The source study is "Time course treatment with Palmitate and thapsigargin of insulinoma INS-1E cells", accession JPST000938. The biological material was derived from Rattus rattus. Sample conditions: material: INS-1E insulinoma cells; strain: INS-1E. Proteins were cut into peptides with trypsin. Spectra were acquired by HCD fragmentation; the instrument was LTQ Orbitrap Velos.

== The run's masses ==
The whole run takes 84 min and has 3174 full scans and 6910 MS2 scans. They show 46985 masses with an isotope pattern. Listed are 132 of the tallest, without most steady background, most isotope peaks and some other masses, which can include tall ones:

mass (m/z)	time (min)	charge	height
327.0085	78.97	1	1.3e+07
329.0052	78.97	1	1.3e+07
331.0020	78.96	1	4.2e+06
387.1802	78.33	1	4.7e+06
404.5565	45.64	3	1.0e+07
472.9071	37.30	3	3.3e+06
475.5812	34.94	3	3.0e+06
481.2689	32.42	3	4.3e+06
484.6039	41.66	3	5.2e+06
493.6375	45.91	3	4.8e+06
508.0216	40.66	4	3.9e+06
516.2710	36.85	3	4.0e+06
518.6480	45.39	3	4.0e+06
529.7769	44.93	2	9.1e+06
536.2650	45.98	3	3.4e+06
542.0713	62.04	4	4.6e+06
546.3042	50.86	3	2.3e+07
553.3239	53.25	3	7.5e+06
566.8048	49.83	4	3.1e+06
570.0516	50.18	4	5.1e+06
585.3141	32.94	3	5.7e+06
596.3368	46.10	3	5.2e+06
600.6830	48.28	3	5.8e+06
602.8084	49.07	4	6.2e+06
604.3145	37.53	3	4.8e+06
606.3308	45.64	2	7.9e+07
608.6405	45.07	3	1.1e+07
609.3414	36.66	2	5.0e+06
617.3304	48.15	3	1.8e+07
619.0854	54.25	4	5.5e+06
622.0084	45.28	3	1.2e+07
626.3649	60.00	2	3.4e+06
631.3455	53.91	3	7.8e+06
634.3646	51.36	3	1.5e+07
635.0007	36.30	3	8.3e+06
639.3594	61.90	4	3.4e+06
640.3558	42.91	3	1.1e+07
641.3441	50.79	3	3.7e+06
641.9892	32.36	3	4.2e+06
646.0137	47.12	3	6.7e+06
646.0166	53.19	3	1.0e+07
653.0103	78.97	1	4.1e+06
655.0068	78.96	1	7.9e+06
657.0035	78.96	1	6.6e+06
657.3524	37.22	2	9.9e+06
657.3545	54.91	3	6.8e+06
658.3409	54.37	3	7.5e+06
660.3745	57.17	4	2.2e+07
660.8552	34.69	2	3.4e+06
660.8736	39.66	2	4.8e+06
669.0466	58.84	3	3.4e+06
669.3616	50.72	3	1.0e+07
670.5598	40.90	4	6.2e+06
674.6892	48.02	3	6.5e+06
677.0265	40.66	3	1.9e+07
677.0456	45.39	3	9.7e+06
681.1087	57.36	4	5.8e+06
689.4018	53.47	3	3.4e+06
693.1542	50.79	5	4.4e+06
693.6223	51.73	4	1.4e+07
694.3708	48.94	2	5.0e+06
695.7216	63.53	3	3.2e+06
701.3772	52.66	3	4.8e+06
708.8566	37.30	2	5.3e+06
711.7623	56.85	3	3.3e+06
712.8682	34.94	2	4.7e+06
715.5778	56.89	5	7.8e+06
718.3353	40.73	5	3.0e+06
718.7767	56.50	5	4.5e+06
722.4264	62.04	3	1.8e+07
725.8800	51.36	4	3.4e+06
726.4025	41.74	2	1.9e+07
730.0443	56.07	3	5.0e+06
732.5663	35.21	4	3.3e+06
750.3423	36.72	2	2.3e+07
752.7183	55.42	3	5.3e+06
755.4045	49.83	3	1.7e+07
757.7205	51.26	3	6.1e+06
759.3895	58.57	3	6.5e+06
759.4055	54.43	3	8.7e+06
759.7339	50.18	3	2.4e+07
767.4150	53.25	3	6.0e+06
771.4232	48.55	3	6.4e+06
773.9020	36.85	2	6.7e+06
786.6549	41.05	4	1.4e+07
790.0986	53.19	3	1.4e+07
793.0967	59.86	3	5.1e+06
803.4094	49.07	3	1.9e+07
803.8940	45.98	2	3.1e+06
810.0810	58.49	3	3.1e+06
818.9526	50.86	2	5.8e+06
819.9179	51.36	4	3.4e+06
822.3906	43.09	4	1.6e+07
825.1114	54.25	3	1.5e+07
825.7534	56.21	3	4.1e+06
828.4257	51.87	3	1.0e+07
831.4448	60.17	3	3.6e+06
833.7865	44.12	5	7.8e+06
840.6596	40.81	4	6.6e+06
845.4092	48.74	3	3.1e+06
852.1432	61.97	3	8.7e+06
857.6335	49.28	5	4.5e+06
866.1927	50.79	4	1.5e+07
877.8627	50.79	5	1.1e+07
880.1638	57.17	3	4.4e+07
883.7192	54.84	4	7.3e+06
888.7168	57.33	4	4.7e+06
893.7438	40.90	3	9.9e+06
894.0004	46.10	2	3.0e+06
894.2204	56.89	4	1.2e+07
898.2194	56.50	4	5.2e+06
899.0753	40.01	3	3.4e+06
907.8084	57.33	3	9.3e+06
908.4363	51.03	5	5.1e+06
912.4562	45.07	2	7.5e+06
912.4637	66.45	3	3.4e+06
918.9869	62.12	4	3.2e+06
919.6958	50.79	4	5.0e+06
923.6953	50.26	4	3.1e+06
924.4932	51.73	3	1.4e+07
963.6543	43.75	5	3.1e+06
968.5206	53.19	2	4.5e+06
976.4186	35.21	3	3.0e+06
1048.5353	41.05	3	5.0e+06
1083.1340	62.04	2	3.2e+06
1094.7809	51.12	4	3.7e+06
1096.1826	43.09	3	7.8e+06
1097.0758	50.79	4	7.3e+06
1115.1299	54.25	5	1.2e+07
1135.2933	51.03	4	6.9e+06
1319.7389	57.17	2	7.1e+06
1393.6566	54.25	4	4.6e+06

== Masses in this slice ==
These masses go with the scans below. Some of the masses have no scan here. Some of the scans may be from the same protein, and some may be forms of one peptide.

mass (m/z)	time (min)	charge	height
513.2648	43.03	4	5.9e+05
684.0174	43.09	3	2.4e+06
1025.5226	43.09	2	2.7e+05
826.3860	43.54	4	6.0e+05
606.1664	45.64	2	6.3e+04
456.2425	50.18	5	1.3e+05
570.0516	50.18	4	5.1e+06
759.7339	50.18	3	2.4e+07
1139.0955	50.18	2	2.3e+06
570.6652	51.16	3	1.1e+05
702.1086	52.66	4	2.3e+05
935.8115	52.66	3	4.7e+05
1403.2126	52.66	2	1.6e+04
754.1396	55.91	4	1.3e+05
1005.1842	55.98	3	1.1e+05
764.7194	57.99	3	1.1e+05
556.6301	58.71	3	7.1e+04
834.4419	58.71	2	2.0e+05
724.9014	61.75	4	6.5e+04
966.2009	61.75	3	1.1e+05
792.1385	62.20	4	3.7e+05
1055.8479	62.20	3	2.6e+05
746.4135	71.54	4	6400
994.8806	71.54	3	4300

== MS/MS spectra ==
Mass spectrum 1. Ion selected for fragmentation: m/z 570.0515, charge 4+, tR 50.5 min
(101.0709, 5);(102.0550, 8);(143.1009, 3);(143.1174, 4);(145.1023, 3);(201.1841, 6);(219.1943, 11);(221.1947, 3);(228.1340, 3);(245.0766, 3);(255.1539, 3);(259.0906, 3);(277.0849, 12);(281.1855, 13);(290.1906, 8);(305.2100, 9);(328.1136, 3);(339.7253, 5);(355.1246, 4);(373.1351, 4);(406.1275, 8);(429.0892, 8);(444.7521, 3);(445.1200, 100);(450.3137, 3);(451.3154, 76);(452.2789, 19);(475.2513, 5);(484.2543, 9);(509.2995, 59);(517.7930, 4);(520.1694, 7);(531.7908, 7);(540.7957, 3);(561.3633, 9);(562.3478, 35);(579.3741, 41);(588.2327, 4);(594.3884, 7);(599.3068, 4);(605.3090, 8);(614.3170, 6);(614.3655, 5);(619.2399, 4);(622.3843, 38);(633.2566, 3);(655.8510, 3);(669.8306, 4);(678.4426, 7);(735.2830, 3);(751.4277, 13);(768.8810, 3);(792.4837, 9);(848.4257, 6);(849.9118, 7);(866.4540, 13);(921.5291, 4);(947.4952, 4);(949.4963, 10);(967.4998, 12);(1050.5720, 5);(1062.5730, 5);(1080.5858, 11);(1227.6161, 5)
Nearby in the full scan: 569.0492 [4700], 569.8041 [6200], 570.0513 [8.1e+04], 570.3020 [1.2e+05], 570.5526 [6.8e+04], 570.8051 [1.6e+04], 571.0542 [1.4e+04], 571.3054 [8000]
Suggested sequence: [iTRAQ8plex]-FGIEDTLM[Oxidation]EENVQK[iTRAQ8plex]
ID confidence: firm, 99%
Next best: none found
Source protein: Secretagogin (Scgn, Q6R556, Rattus norvegicus)
Interpreted peaks: 101.07 Q immonium; 102.06 E immonium; 228.13 VQ internal; 245.08 ED internal; 259.09 EE internal; 277.08 M[Oxidation]E internal; 290.19 y2++; 305.21 tag ion; 339.73 y3++; 355.12 EEN-H2O internal; 373.14 EEN internal; 406.13 M[Oxidation]EE internal; 451.32 y1+; 452.28 b1+; 509.30 b2+; 520.17 M[Oxidation]EEN internal; 561.36 y2-H2O+; 562.35 y2-NH3+; 579.37 y2+; 594.39 a3+; 599.31 y7++; 622.38 b3+; 655.85 y8++; 678.44 y3+; 751.43 b4+; 792.48 y4+; 866.45 b5+; 921.53 y5+; 949.50 b6-H2O+; 967.50 b6+; 1050.57 y6+; 1062.57 b7-H2O+; 1080.59 b7+; 1227.62 b8+

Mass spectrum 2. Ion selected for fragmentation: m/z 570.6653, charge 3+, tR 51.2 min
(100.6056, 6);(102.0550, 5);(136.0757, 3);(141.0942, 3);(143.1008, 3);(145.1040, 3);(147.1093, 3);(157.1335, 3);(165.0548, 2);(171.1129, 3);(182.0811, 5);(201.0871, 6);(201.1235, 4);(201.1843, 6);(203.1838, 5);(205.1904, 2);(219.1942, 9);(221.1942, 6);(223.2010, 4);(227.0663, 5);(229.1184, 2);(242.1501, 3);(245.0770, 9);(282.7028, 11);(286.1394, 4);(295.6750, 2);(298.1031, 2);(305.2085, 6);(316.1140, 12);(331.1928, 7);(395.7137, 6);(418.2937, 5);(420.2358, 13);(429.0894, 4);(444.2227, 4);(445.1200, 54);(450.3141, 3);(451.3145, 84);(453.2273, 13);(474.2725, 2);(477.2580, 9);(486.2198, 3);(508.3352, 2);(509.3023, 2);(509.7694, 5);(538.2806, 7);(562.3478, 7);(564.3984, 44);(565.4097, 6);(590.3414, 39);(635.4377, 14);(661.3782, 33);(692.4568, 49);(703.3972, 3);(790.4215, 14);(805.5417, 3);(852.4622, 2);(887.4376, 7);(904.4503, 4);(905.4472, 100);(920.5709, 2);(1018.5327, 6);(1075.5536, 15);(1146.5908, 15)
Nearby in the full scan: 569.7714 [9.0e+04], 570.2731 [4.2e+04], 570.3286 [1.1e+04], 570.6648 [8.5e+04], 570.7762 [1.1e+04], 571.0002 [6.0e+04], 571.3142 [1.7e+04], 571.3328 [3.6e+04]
Suggested sequence: [iTRAQ8plex]-DGLAEDLGALK[iTRAQ8plex]
ID confidence: firm, 99%
Next best: none found
Source protein: Peripherin (Prph, P21807, Rattus norvegicus)
Interpreted peaks: 102.06 E immonium; 171.11 GL internal; 201.09 AE internal; 201.12 DL-CO internal; 227.07 ED-H2O internal; 229.12 DL internal; 242.15 GLA internal; 245.08 ED internal; 282.70 y2++; 286.14 DLG internal; 298.10 AED-H2O internal; 305.21 tag ion; 316.11 AED internal; 420.24 b1+; 451.31 y1+; 477.26 b2+; 562.35 a3+; 564.40 y2+; 565.41 y2+ isotope; 590.34 b3+; 635.44 y3+; 661.38 b4+; 692.46 y4+; 790.42 b5+; 805.54 y5+; 887.44 b6-H2O+; 905.45 b6+; 920.57 y6+; 1018.53 b7+; 1075.55 b8+; 1146.59 b9+

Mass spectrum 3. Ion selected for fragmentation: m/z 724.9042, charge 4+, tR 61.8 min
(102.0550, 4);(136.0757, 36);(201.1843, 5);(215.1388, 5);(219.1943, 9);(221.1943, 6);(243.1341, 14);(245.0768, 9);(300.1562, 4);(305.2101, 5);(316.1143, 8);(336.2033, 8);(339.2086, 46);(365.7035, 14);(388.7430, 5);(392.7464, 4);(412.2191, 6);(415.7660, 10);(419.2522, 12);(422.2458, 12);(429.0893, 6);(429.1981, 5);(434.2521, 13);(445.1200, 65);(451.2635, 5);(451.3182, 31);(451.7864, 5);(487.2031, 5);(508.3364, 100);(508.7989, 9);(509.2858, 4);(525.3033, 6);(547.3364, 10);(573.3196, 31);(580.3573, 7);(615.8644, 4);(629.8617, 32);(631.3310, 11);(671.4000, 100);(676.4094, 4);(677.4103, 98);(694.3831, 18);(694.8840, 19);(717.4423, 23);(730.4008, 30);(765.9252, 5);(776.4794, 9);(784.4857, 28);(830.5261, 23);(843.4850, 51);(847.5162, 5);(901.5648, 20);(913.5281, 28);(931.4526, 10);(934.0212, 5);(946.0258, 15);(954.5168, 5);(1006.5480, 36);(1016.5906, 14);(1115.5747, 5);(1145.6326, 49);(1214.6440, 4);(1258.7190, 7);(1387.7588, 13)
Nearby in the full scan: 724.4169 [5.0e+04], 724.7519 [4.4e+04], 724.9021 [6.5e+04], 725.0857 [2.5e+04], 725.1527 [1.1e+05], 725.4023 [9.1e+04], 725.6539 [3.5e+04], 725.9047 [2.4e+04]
Suggested sequence: [iTRAQ8plex]-NPDVLYPSLNIGSFDLAVPEK[iTRAQ8plex]
ID confidence: firm, 98%
Next best: none found
Source protein: Alpha-1,3/1,6-mannosyltransferase ALG2 (Alg2, A6KJG8, Rattus norvegicus)
Interpreted peaks: 102.06 E immonium; 136.08 Y immonium; 300.16 DLA internal; 305.21 tag ion; 339.21 y3++; 388.74 y4++; 412.22 PSLN internal; 419.25 b1+; 451.32 y1+; 525.30 PSLNI internal; 580.36 y2+; 631.33 b3+; 677.41 y3+; 730.40 b4+; 776.48 y4+; 843.49 b5+; 847.52 y5+; 946.03 y15++; 1006.55 b6+

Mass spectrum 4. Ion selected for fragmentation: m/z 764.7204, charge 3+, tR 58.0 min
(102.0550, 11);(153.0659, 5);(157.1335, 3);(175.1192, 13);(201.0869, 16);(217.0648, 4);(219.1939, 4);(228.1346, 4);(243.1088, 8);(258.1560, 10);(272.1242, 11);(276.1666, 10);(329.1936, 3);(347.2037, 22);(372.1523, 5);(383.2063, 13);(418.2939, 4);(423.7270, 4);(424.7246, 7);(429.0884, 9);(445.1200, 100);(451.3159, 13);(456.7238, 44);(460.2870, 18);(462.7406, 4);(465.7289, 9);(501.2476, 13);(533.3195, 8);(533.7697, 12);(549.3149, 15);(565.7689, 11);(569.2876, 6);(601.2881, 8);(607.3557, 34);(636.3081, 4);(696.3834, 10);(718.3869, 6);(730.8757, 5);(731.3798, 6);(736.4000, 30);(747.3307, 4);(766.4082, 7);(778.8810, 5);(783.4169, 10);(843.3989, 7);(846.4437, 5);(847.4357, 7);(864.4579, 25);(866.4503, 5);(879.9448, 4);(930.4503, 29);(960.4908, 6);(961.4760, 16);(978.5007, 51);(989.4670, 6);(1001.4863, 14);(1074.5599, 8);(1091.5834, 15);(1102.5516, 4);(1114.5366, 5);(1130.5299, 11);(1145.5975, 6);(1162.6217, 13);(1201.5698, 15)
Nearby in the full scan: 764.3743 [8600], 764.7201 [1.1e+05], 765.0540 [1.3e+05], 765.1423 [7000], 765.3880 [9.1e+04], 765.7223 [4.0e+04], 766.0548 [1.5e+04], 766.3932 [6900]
Suggested sequence: [iTRAQ8plex]-LDFSM[Dioxidation]AEALNQEFLATR
ID confidence: good, 85%
Next best: none of these - speculative, 15%
Source protein: Peripherin (Prph, P21807, Rattus norvegicus)
Interpreted peaks: 102.06 E immonium; 175.12 y1+; 201.09 AE internal; 228.13 LN internal; 243.11 NQ internal; 258.16 y2-H2O+; 272.12 AEA internal; 276.17 y2+; 329.19 y3-H2O+; 347.20 y3+; 372.15 NQE internal; 418.29 b1+; 423.73 y7-H2O++; 460.29 y4+; 533.32 b2+; 607.36 y5+; 718.39 y6-H2O+; 736.40 y6+; 846.44 y7-H2O+; 847.44 y7-NH3+; 864.46 y7+; 930.45 b5+; 960.49 y8-H2O+; 961.48 y8-NH3+; 978.50 y8+; 1001.49 b6+; 1074.56 y9-NH3+; 1091.58 y9+; 1102.55 a7+; 1130.53 b7+; 1145.60 y10-NH3+; 1162.62 y10+; 1201.57 b8+

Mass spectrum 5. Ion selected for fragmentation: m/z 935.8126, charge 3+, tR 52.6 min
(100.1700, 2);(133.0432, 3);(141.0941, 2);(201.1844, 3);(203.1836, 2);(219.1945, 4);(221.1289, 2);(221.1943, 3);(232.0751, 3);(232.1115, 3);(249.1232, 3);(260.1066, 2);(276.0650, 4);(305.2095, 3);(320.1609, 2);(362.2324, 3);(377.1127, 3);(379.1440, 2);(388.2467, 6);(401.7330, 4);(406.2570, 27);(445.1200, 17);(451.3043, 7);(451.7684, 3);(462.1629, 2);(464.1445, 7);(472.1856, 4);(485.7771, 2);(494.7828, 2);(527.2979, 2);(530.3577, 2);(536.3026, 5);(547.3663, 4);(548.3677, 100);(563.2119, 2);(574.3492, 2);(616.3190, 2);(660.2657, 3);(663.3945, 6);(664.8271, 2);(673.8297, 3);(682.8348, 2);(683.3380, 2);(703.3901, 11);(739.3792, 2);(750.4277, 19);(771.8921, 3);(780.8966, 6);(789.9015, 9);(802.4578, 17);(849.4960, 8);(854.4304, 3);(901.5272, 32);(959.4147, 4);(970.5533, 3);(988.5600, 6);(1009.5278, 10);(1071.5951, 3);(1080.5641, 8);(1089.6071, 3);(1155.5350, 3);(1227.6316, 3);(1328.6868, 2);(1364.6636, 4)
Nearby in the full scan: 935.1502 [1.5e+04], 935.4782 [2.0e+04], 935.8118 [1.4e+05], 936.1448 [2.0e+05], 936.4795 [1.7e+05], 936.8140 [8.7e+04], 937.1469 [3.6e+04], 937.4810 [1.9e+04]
Suggested sequence: [iTRAQ8plex]-TPAEVVSTC[Carbamidomethyl]DITFAC[Carbamidomethyl]VSDPK[iTRAQ8plex]
ID confidence: firm, 99%
Next best: none found
Source protein: Cytokine-like nuclear factor N-PAC (Glyr1, Q5RKH0, Rattus norvegicus)
Interpreted peaks: 133.04 C(cam) immonium; 221.13 TF-CO internal; 232.08 AC[Carbamidomethyl] internal; 232.11 C[Carbamidomethyl]V-CO internal; 249.12 TF internal; 260.11 C[Carbamidomethyl]V internal; 276.07 C[Carbamidomethyl]D internal; 305.21 tag ion; 320.16 TFA internal; 377.11 TC[Carbamidomethyl]D internal; 379.14 FAC[Carbamidomethyl] internal; 406.26 b1+; 462.16 C[Carbamidomethyl]VSD internal; 464.14 STC[Carbamidomethyl]D internal; 530.36 y2-H2O+; 548.37 y2+; 574.35 b3+; 663.39 y3+; 703.39 b4+; 750.43 y4+; 802.46 b5+; 849.50 y5+; 901.53 b6+; 970.55 b7-H2O+; 988.56 b7+; 1009.53 y6+; 1071.60 b8-H2O+; 1080.56 y7+; 1089.61 b8+; 1227.63 y8+; 1328.69 y9+; 1364.66 b10+

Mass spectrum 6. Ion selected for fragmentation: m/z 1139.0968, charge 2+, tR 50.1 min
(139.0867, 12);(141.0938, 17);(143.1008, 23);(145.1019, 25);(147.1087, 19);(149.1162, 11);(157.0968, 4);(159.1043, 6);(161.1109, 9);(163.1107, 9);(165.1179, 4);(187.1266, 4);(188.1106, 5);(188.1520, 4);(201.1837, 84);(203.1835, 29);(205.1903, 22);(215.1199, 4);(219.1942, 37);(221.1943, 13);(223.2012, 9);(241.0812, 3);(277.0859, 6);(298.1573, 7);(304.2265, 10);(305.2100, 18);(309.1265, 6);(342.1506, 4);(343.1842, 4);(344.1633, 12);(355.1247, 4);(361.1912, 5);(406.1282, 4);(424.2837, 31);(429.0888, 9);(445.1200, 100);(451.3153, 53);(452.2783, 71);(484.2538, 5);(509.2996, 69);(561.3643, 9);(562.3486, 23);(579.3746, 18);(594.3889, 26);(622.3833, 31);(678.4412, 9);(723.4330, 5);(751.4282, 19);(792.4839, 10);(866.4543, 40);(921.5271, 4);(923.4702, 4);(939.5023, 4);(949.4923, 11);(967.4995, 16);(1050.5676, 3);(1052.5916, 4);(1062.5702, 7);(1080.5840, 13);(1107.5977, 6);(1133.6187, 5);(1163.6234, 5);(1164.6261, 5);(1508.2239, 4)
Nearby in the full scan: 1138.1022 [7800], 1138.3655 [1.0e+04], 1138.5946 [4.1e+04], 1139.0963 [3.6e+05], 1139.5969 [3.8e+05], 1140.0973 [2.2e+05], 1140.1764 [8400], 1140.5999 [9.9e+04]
The same neutral mass as scan 1, in a different charge state and at about the same time. Shared peaks include scan 1's b6+, b7+, y1+, y2+, y3+, y4+, y5+ and y6+.
Suggested sequence: [iTRAQ8plex]-FGIEDTLM[Oxidation]EENVQK[iTRAQ8plex]
ID confidence: firm, 99%
Next best: none found
Source protein: Secretagogin (Scgn, Q6R556, Rattus norvegicus)
Interpreted peaks: 277.09 M[Oxidation]E internal; 305.21 tag ion; 406.13 M[Oxidation]EE internal; 424.28 a1+; 451.32 y1+; 452.28 b1+; 509.30 b2+; 561.36 y2-H2O+; 562.35 y2-NH3+; 579.37 y2+; 594.39 a3+; 622.38 b3+; 678.44 y3+; 723.43 a4+; 751.43 b4+; 792.48 y4+; 866.45 b5+; 921.53 y5+; 939.50 a6+; 949.49 b6-H2O+; 967.50 b6+; 1050.57 y6+; 1052.59 a7+; 1062.57 b7-H2O+; 1080.58 b7+; 1133.62 y7-CH4SO+; 1163.62 b8-CH4SO+; 1164.63 b8-CH4SO+ isotope

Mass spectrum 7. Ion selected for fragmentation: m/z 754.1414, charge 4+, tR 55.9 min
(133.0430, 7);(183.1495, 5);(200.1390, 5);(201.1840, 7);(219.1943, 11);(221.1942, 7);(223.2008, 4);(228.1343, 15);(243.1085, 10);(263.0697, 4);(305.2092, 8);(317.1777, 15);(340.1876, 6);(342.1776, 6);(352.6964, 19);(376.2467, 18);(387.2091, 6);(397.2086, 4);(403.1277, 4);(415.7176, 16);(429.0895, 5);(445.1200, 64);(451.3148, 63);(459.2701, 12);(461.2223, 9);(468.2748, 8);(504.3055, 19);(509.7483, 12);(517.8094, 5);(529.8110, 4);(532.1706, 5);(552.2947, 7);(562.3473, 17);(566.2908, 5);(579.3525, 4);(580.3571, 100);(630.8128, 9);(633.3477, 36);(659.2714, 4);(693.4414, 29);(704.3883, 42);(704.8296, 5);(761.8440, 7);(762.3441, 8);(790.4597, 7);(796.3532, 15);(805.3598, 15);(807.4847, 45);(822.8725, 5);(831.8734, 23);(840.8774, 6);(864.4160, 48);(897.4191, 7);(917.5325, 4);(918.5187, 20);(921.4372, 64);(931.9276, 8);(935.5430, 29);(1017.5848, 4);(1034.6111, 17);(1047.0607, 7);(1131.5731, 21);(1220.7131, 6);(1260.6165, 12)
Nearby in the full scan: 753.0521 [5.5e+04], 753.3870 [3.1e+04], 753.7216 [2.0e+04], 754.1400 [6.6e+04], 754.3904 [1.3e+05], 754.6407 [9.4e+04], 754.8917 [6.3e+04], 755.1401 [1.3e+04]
Suggested sequence: [iTRAQ8plex]-AQEAC[Carbamidomethyl]GPLEM[Oxidation]DSALSVVQNLEK[iTRAQ8plex]
ID confidence: firm, 99%
Next best: none found
Source protein: Talin 1 (Tln1, G3V852, Rattus norvegicus)
Interpreted peaks: 133.04 C(cam) immonium; 200.14 VQ-CO internal; 228.13 VQ internal; 243.11 QN internal; 263.07 M[Oxidation]D internal; 305.21 tag ion; 340.19 PLE internal; 342.18 VQN internal; 376.25 b1+; 397.21 GPLE internal; 451.31 y1+; 459.27 y5-H2O++; 468.27 y5++; 504.31 b2+; 517.81 y6++; 562.35 y2-H2O+; 580.36 y2+; 633.35 b3+; 693.44 y3+; 704.39 b4+; 790.46 y4-NH3+; 807.48 y4+; 864.42 b5+; 917.53 y5-H2O+; 918.52 y5-NH3+; 921.44 b6+; 935.54 y5+; 1017.58 y6-NH3+; 1034.61 y6+; 1047.06 y16++; 1131.57 b8+; 1220.71 y8+; 1260.62 b9+

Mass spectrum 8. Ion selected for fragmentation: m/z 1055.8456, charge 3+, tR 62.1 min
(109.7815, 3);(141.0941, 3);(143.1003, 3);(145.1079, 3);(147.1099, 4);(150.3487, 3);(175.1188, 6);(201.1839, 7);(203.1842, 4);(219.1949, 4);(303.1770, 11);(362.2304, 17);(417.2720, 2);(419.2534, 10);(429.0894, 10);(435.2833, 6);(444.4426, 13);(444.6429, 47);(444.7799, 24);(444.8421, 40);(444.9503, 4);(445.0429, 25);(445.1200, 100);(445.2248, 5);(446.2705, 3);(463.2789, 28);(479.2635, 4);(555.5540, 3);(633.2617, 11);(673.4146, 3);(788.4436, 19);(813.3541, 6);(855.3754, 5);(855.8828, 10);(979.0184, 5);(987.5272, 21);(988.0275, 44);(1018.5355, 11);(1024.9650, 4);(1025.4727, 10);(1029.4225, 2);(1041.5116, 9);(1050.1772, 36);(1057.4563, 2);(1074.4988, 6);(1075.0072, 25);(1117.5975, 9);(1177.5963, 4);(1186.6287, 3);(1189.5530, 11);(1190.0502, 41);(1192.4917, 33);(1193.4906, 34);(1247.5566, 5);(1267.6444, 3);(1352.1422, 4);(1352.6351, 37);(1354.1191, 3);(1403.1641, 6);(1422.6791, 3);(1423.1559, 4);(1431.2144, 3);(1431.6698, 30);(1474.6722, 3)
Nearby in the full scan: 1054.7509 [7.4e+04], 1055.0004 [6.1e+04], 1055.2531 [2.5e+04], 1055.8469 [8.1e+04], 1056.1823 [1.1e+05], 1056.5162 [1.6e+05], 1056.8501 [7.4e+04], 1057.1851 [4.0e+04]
Suggested sequence: [iTRAQ8plex]-GTPLDTEVPLERVFDYSEYW[Dioxidation]EGAR
ID confidence: good, 85%
Next best: none of these - speculative, 15%
Source protein: Pyruvate carboxylase, mitochondrial (Pc, P52873, Rattus norvegicus)
Interpreted peaks: 175.12 y1+; 303.18 y3+; 362.23 b1+; 435.28 a2+; 463.28 b2+; 633.26 y5-NH3+; 673.41 b4+; 788.44 b5+; 813.35 y6+; 855.38 y13++; 855.88 y13++ isotope; 979.02 b15-NH3++; 987.53 b15++; 988.03 b15++ isotope; 1018.54 b7+; 1024.97 y16++; 1029.42 y8+; 1050.18 prec-NH3+++; 1074.50 y17++; 1117.60 b8+; 1189.55 y19++; 1192.49 y9+; 1193.49 y9+ isotope; 1352.14 y22++; 1423.16 b21-H2O++

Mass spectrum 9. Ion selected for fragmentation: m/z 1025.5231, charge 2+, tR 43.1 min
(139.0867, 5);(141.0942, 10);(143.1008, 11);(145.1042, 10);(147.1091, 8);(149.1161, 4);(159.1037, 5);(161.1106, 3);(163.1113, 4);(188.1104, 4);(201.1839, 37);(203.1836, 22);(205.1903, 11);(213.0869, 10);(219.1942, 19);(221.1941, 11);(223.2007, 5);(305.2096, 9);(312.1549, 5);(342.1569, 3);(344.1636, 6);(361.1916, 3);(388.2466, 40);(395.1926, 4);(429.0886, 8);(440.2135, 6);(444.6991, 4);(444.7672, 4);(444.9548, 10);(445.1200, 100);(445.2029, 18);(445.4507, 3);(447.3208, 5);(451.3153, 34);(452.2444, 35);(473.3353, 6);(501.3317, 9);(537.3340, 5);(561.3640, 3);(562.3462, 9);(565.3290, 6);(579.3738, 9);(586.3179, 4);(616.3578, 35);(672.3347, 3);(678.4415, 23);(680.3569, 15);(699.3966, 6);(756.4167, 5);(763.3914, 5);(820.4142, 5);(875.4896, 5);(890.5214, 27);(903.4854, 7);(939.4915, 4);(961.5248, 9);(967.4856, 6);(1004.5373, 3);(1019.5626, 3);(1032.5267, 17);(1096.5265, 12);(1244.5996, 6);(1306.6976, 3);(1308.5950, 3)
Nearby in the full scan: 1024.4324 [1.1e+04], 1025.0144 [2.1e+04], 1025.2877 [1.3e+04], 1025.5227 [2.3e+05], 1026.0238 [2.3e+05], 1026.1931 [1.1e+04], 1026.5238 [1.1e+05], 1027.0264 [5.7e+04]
Suggested sequence: [iTRAQ8plex]-M[Oxidation]IDM[Oxidation]GFEPDVQK[iTRAQ8plex]
ID confidence: firm, 99%
Next best: none found
Source protein: Probable ATP-dependent RNA helicase DDX23 (Ddx23, A6KC96, Rattus norvegicus)
Interpreted peaks: 305.21 tag ion; 312.15 PDV internal; 440.21 PDVQ internal; 451.32 y1+; 452.24 b1+; 501.33 b2-CH4SO+; 537.33 a2+; 561.36 y2-H2O+; 562.35 y2-NH3+; 565.33 b2+; 579.37 y2+; 616.36 b3-CH4SO+; 678.44 y3+; 680.36 b3+; 763.39 b4-CH4SO+; 820.41 b5-CH4SO+; 890.52 y5+; 967.49 b6-CH4SO+; 1019.56 y6+; 1096.53 b7-CH4SO+; 1306.70 y9-CH4SO+; 1308.60 b9-CH4SO+

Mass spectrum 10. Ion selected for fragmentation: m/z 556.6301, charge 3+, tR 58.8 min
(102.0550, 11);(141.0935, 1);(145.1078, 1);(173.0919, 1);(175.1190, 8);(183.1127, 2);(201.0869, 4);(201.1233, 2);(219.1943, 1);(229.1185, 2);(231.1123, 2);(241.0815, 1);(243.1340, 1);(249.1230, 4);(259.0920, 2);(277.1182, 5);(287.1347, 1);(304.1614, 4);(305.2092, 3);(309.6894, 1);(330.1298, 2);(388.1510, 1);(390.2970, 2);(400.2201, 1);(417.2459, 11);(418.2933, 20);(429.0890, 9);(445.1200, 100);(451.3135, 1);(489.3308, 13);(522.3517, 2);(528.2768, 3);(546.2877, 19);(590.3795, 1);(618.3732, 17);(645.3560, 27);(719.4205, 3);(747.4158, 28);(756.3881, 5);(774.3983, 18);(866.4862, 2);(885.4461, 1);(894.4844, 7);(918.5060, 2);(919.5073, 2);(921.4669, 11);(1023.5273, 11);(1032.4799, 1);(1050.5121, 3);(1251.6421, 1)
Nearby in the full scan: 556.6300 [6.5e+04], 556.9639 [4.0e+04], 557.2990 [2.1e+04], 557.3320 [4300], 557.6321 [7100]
Suggested sequence: [iTRAQ8plex]-IAEEFEVELER
ID confidence: firm, 99%
Next best: none found
Source protein: Pyruvate carboxylase, mitochondrial (Pc, P52873, Rattus norvegicus)
Interpreted peaks: 102.06 E immonium; 173.09 AE-CO internal; 175.12 y1+; 201.09 AE internal; 201.12 EV-CO internal; 229.12 EV internal; 241.08 EE-H2O internal; 243.13 EL internal; 249.12 EF-CO internal; 259.09 EE internal; 277.12 EF internal; 287.13 y2-NH3+; 304.16 y2+; 305.21 tag ion; 330.13 AEE internal; 390.30 a1+; 400.22 y3-NH3+; 417.25 y3+; 418.29 b1+; 489.33 b2+; 528.28 y4-H2O+; 546.29 y4+; 590.38 a3+; 618.37 b3+; 645.36 y5+; 719.42 a4+; 747.42 b4+; 756.39 y6-H2O+; 774.40 y6+; 866.49 a5+; 894.48 b5+; 921.47 y7+; 1023.53 b6+; 1050.51 y8+; 1251.64 b8+

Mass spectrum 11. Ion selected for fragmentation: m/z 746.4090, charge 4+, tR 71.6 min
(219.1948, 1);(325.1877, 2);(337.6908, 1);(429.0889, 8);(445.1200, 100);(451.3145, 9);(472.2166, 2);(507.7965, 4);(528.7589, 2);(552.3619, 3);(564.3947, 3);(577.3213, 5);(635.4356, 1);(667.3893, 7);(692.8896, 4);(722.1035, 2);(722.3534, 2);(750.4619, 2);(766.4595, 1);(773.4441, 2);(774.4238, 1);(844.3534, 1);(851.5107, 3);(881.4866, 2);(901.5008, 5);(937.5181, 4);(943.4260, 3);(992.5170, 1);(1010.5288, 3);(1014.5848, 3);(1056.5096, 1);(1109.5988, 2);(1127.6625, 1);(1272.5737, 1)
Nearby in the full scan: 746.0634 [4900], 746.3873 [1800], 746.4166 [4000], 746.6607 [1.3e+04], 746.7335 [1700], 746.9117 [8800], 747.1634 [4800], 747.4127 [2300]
Suggested sequence: [iTRAQ8plex]-NSAPVQILQEYVNLVEDVDTK[iTRAQ8plex]
ID confidence: firm, 99%
Next best: none found
Source protein: Spermatogenesis-defective protein 39 homolog (Vipas39, Q5PQN6, Rattus norvegicus)
Interpreted peaks: 325.19 PVQ internal; 451.31 y1+; 552.36 y2+; 577.32 b3+; 667.39 y3+; 766.46 y4+; 773.44 b5+; 881.49 y5+; 901.50 b6+; 992.52 y6-H2O+; 1010.53 y6+; 1014.58 b7+; 1109.60 y7+; 1127.66 b8+

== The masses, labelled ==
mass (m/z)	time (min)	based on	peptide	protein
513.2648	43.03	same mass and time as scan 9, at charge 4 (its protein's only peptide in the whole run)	[iTRAQ8plex]-M[Oxidation]IDM[Oxidation]GFEPDVQK[iTRAQ8plex]	Ddx23 (rests on one peptide)
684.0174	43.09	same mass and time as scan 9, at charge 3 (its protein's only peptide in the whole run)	[iTRAQ8plex]-M[Oxidation]IDM[Oxidation]GFEPDVQK[iTRAQ8plex]	Ddx23 (rests on one peptide)
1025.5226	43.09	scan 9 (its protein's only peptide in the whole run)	[iTRAQ8plex]-M[Oxidation]IDM[Oxidation]GFEPDVQK[iTRAQ8plex]	Ddx23 (rests on one peptide)
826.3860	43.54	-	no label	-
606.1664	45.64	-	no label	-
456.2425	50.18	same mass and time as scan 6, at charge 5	[iTRAQ8plex]-FGIEDTLM[Oxidation]EENVQK[iTRAQ8plex]	Scgn
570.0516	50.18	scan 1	[iTRAQ8plex]-FGIEDTLM[Oxidation]EENVQK[iTRAQ8plex]	Scgn
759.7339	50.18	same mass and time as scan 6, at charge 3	[iTRAQ8plex]-FGIEDTLM[Oxidation]EENVQK[iTRAQ8plex]	Scgn
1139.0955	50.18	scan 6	[iTRAQ8plex]-FGIEDTLM[Oxidation]EENVQK[iTRAQ8plex]	Scgn
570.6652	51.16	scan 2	[iTRAQ8plex]-DGLAEDLGALK[iTRAQ8plex]	Prph
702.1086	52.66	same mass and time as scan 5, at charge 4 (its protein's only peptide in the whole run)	[iTRAQ8plex]-TPAEVVSTC[Carbamidomethyl]DITFAC[Carbamidomethyl]VSDPK[iTRAQ8plex]	Glyr1 (rests on one peptide)
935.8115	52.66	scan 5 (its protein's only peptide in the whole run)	[iTRAQ8plex]-TPAEVVSTC[Carbamidomethyl]DITFAC[Carbamidomethyl]VSDPK[iTRAQ8plex]	Glyr1 (rests on one peptide)
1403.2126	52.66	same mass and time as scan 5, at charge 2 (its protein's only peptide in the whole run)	[iTRAQ8plex]-TPAEVVSTC[Carbamidomethyl]DITFAC[Carbamidomethyl]VSDPK[iTRAQ8plex]	Glyr1 (rests on one peptide)
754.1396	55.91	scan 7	[iTRAQ8plex]-AQEAC[Carbamidomethyl]GPLEM[Oxidation]DSALSVVQNLEK[iTRAQ8plex]	Tln1
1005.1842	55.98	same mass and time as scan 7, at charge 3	[iTRAQ8plex]-AQEAC[Carbamidomethyl]GPLEM[Oxidation]DSALSVVQNLEK[iTRAQ8plex]	Tln1
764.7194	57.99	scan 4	[iTRAQ8plex]-LDFSM[Dioxidation]AEALNQEFLATR	Prph
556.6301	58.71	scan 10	[iTRAQ8plex]-IAEEFEVELER	Pc
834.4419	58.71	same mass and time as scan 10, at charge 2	[iTRAQ8plex]-IAEEFEVELER	Pc
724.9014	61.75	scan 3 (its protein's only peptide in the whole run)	[iTRAQ8plex]-NPDVLYPSLNIGSFDLAVPEK[iTRAQ8plex]	Alg2 (rests on one peptide)
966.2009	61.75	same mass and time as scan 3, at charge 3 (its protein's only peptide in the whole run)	[iTRAQ8plex]-NPDVLYPSLNIGSFDLAVPEK[iTRAQ8plex]	Alg2 (rests on one peptide)
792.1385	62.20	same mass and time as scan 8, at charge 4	[iTRAQ8plex]-GTPLDTEVPLERVFDYSEYW[Dioxidation]EGAR	Pc
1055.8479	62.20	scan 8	[iTRAQ8plex]-GTPLDTEVPLERVFDYSEYW[Dioxidation]EGAR	Pc
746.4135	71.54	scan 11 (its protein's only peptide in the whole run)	[iTRAQ8plex]-NSAPVQILQEYVNLVEDVDTK[iTRAQ8plex]	Vipas39 (rests on one peptide)
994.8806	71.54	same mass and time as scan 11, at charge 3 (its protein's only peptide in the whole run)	[iTRAQ8plex]-NSAPVQILQEYVNLVEDVDTK[iTRAQ8plex]	Vipas39 (rests on one peptide)

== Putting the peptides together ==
- Scans 2 and 4: 2 peptides of Peripherin (Prph, P21807, Rattus norvegicus). These scans cover residues 75-91 and 167-177 of its 468 residues.
- Scans 8 and 10: 2 peptides of Pyruvate carboxylase, mitochondrial (Pc, P52873, Rattus norvegicus). These scans cover residues 819-842 and 1044-1054 of its 1178 residues.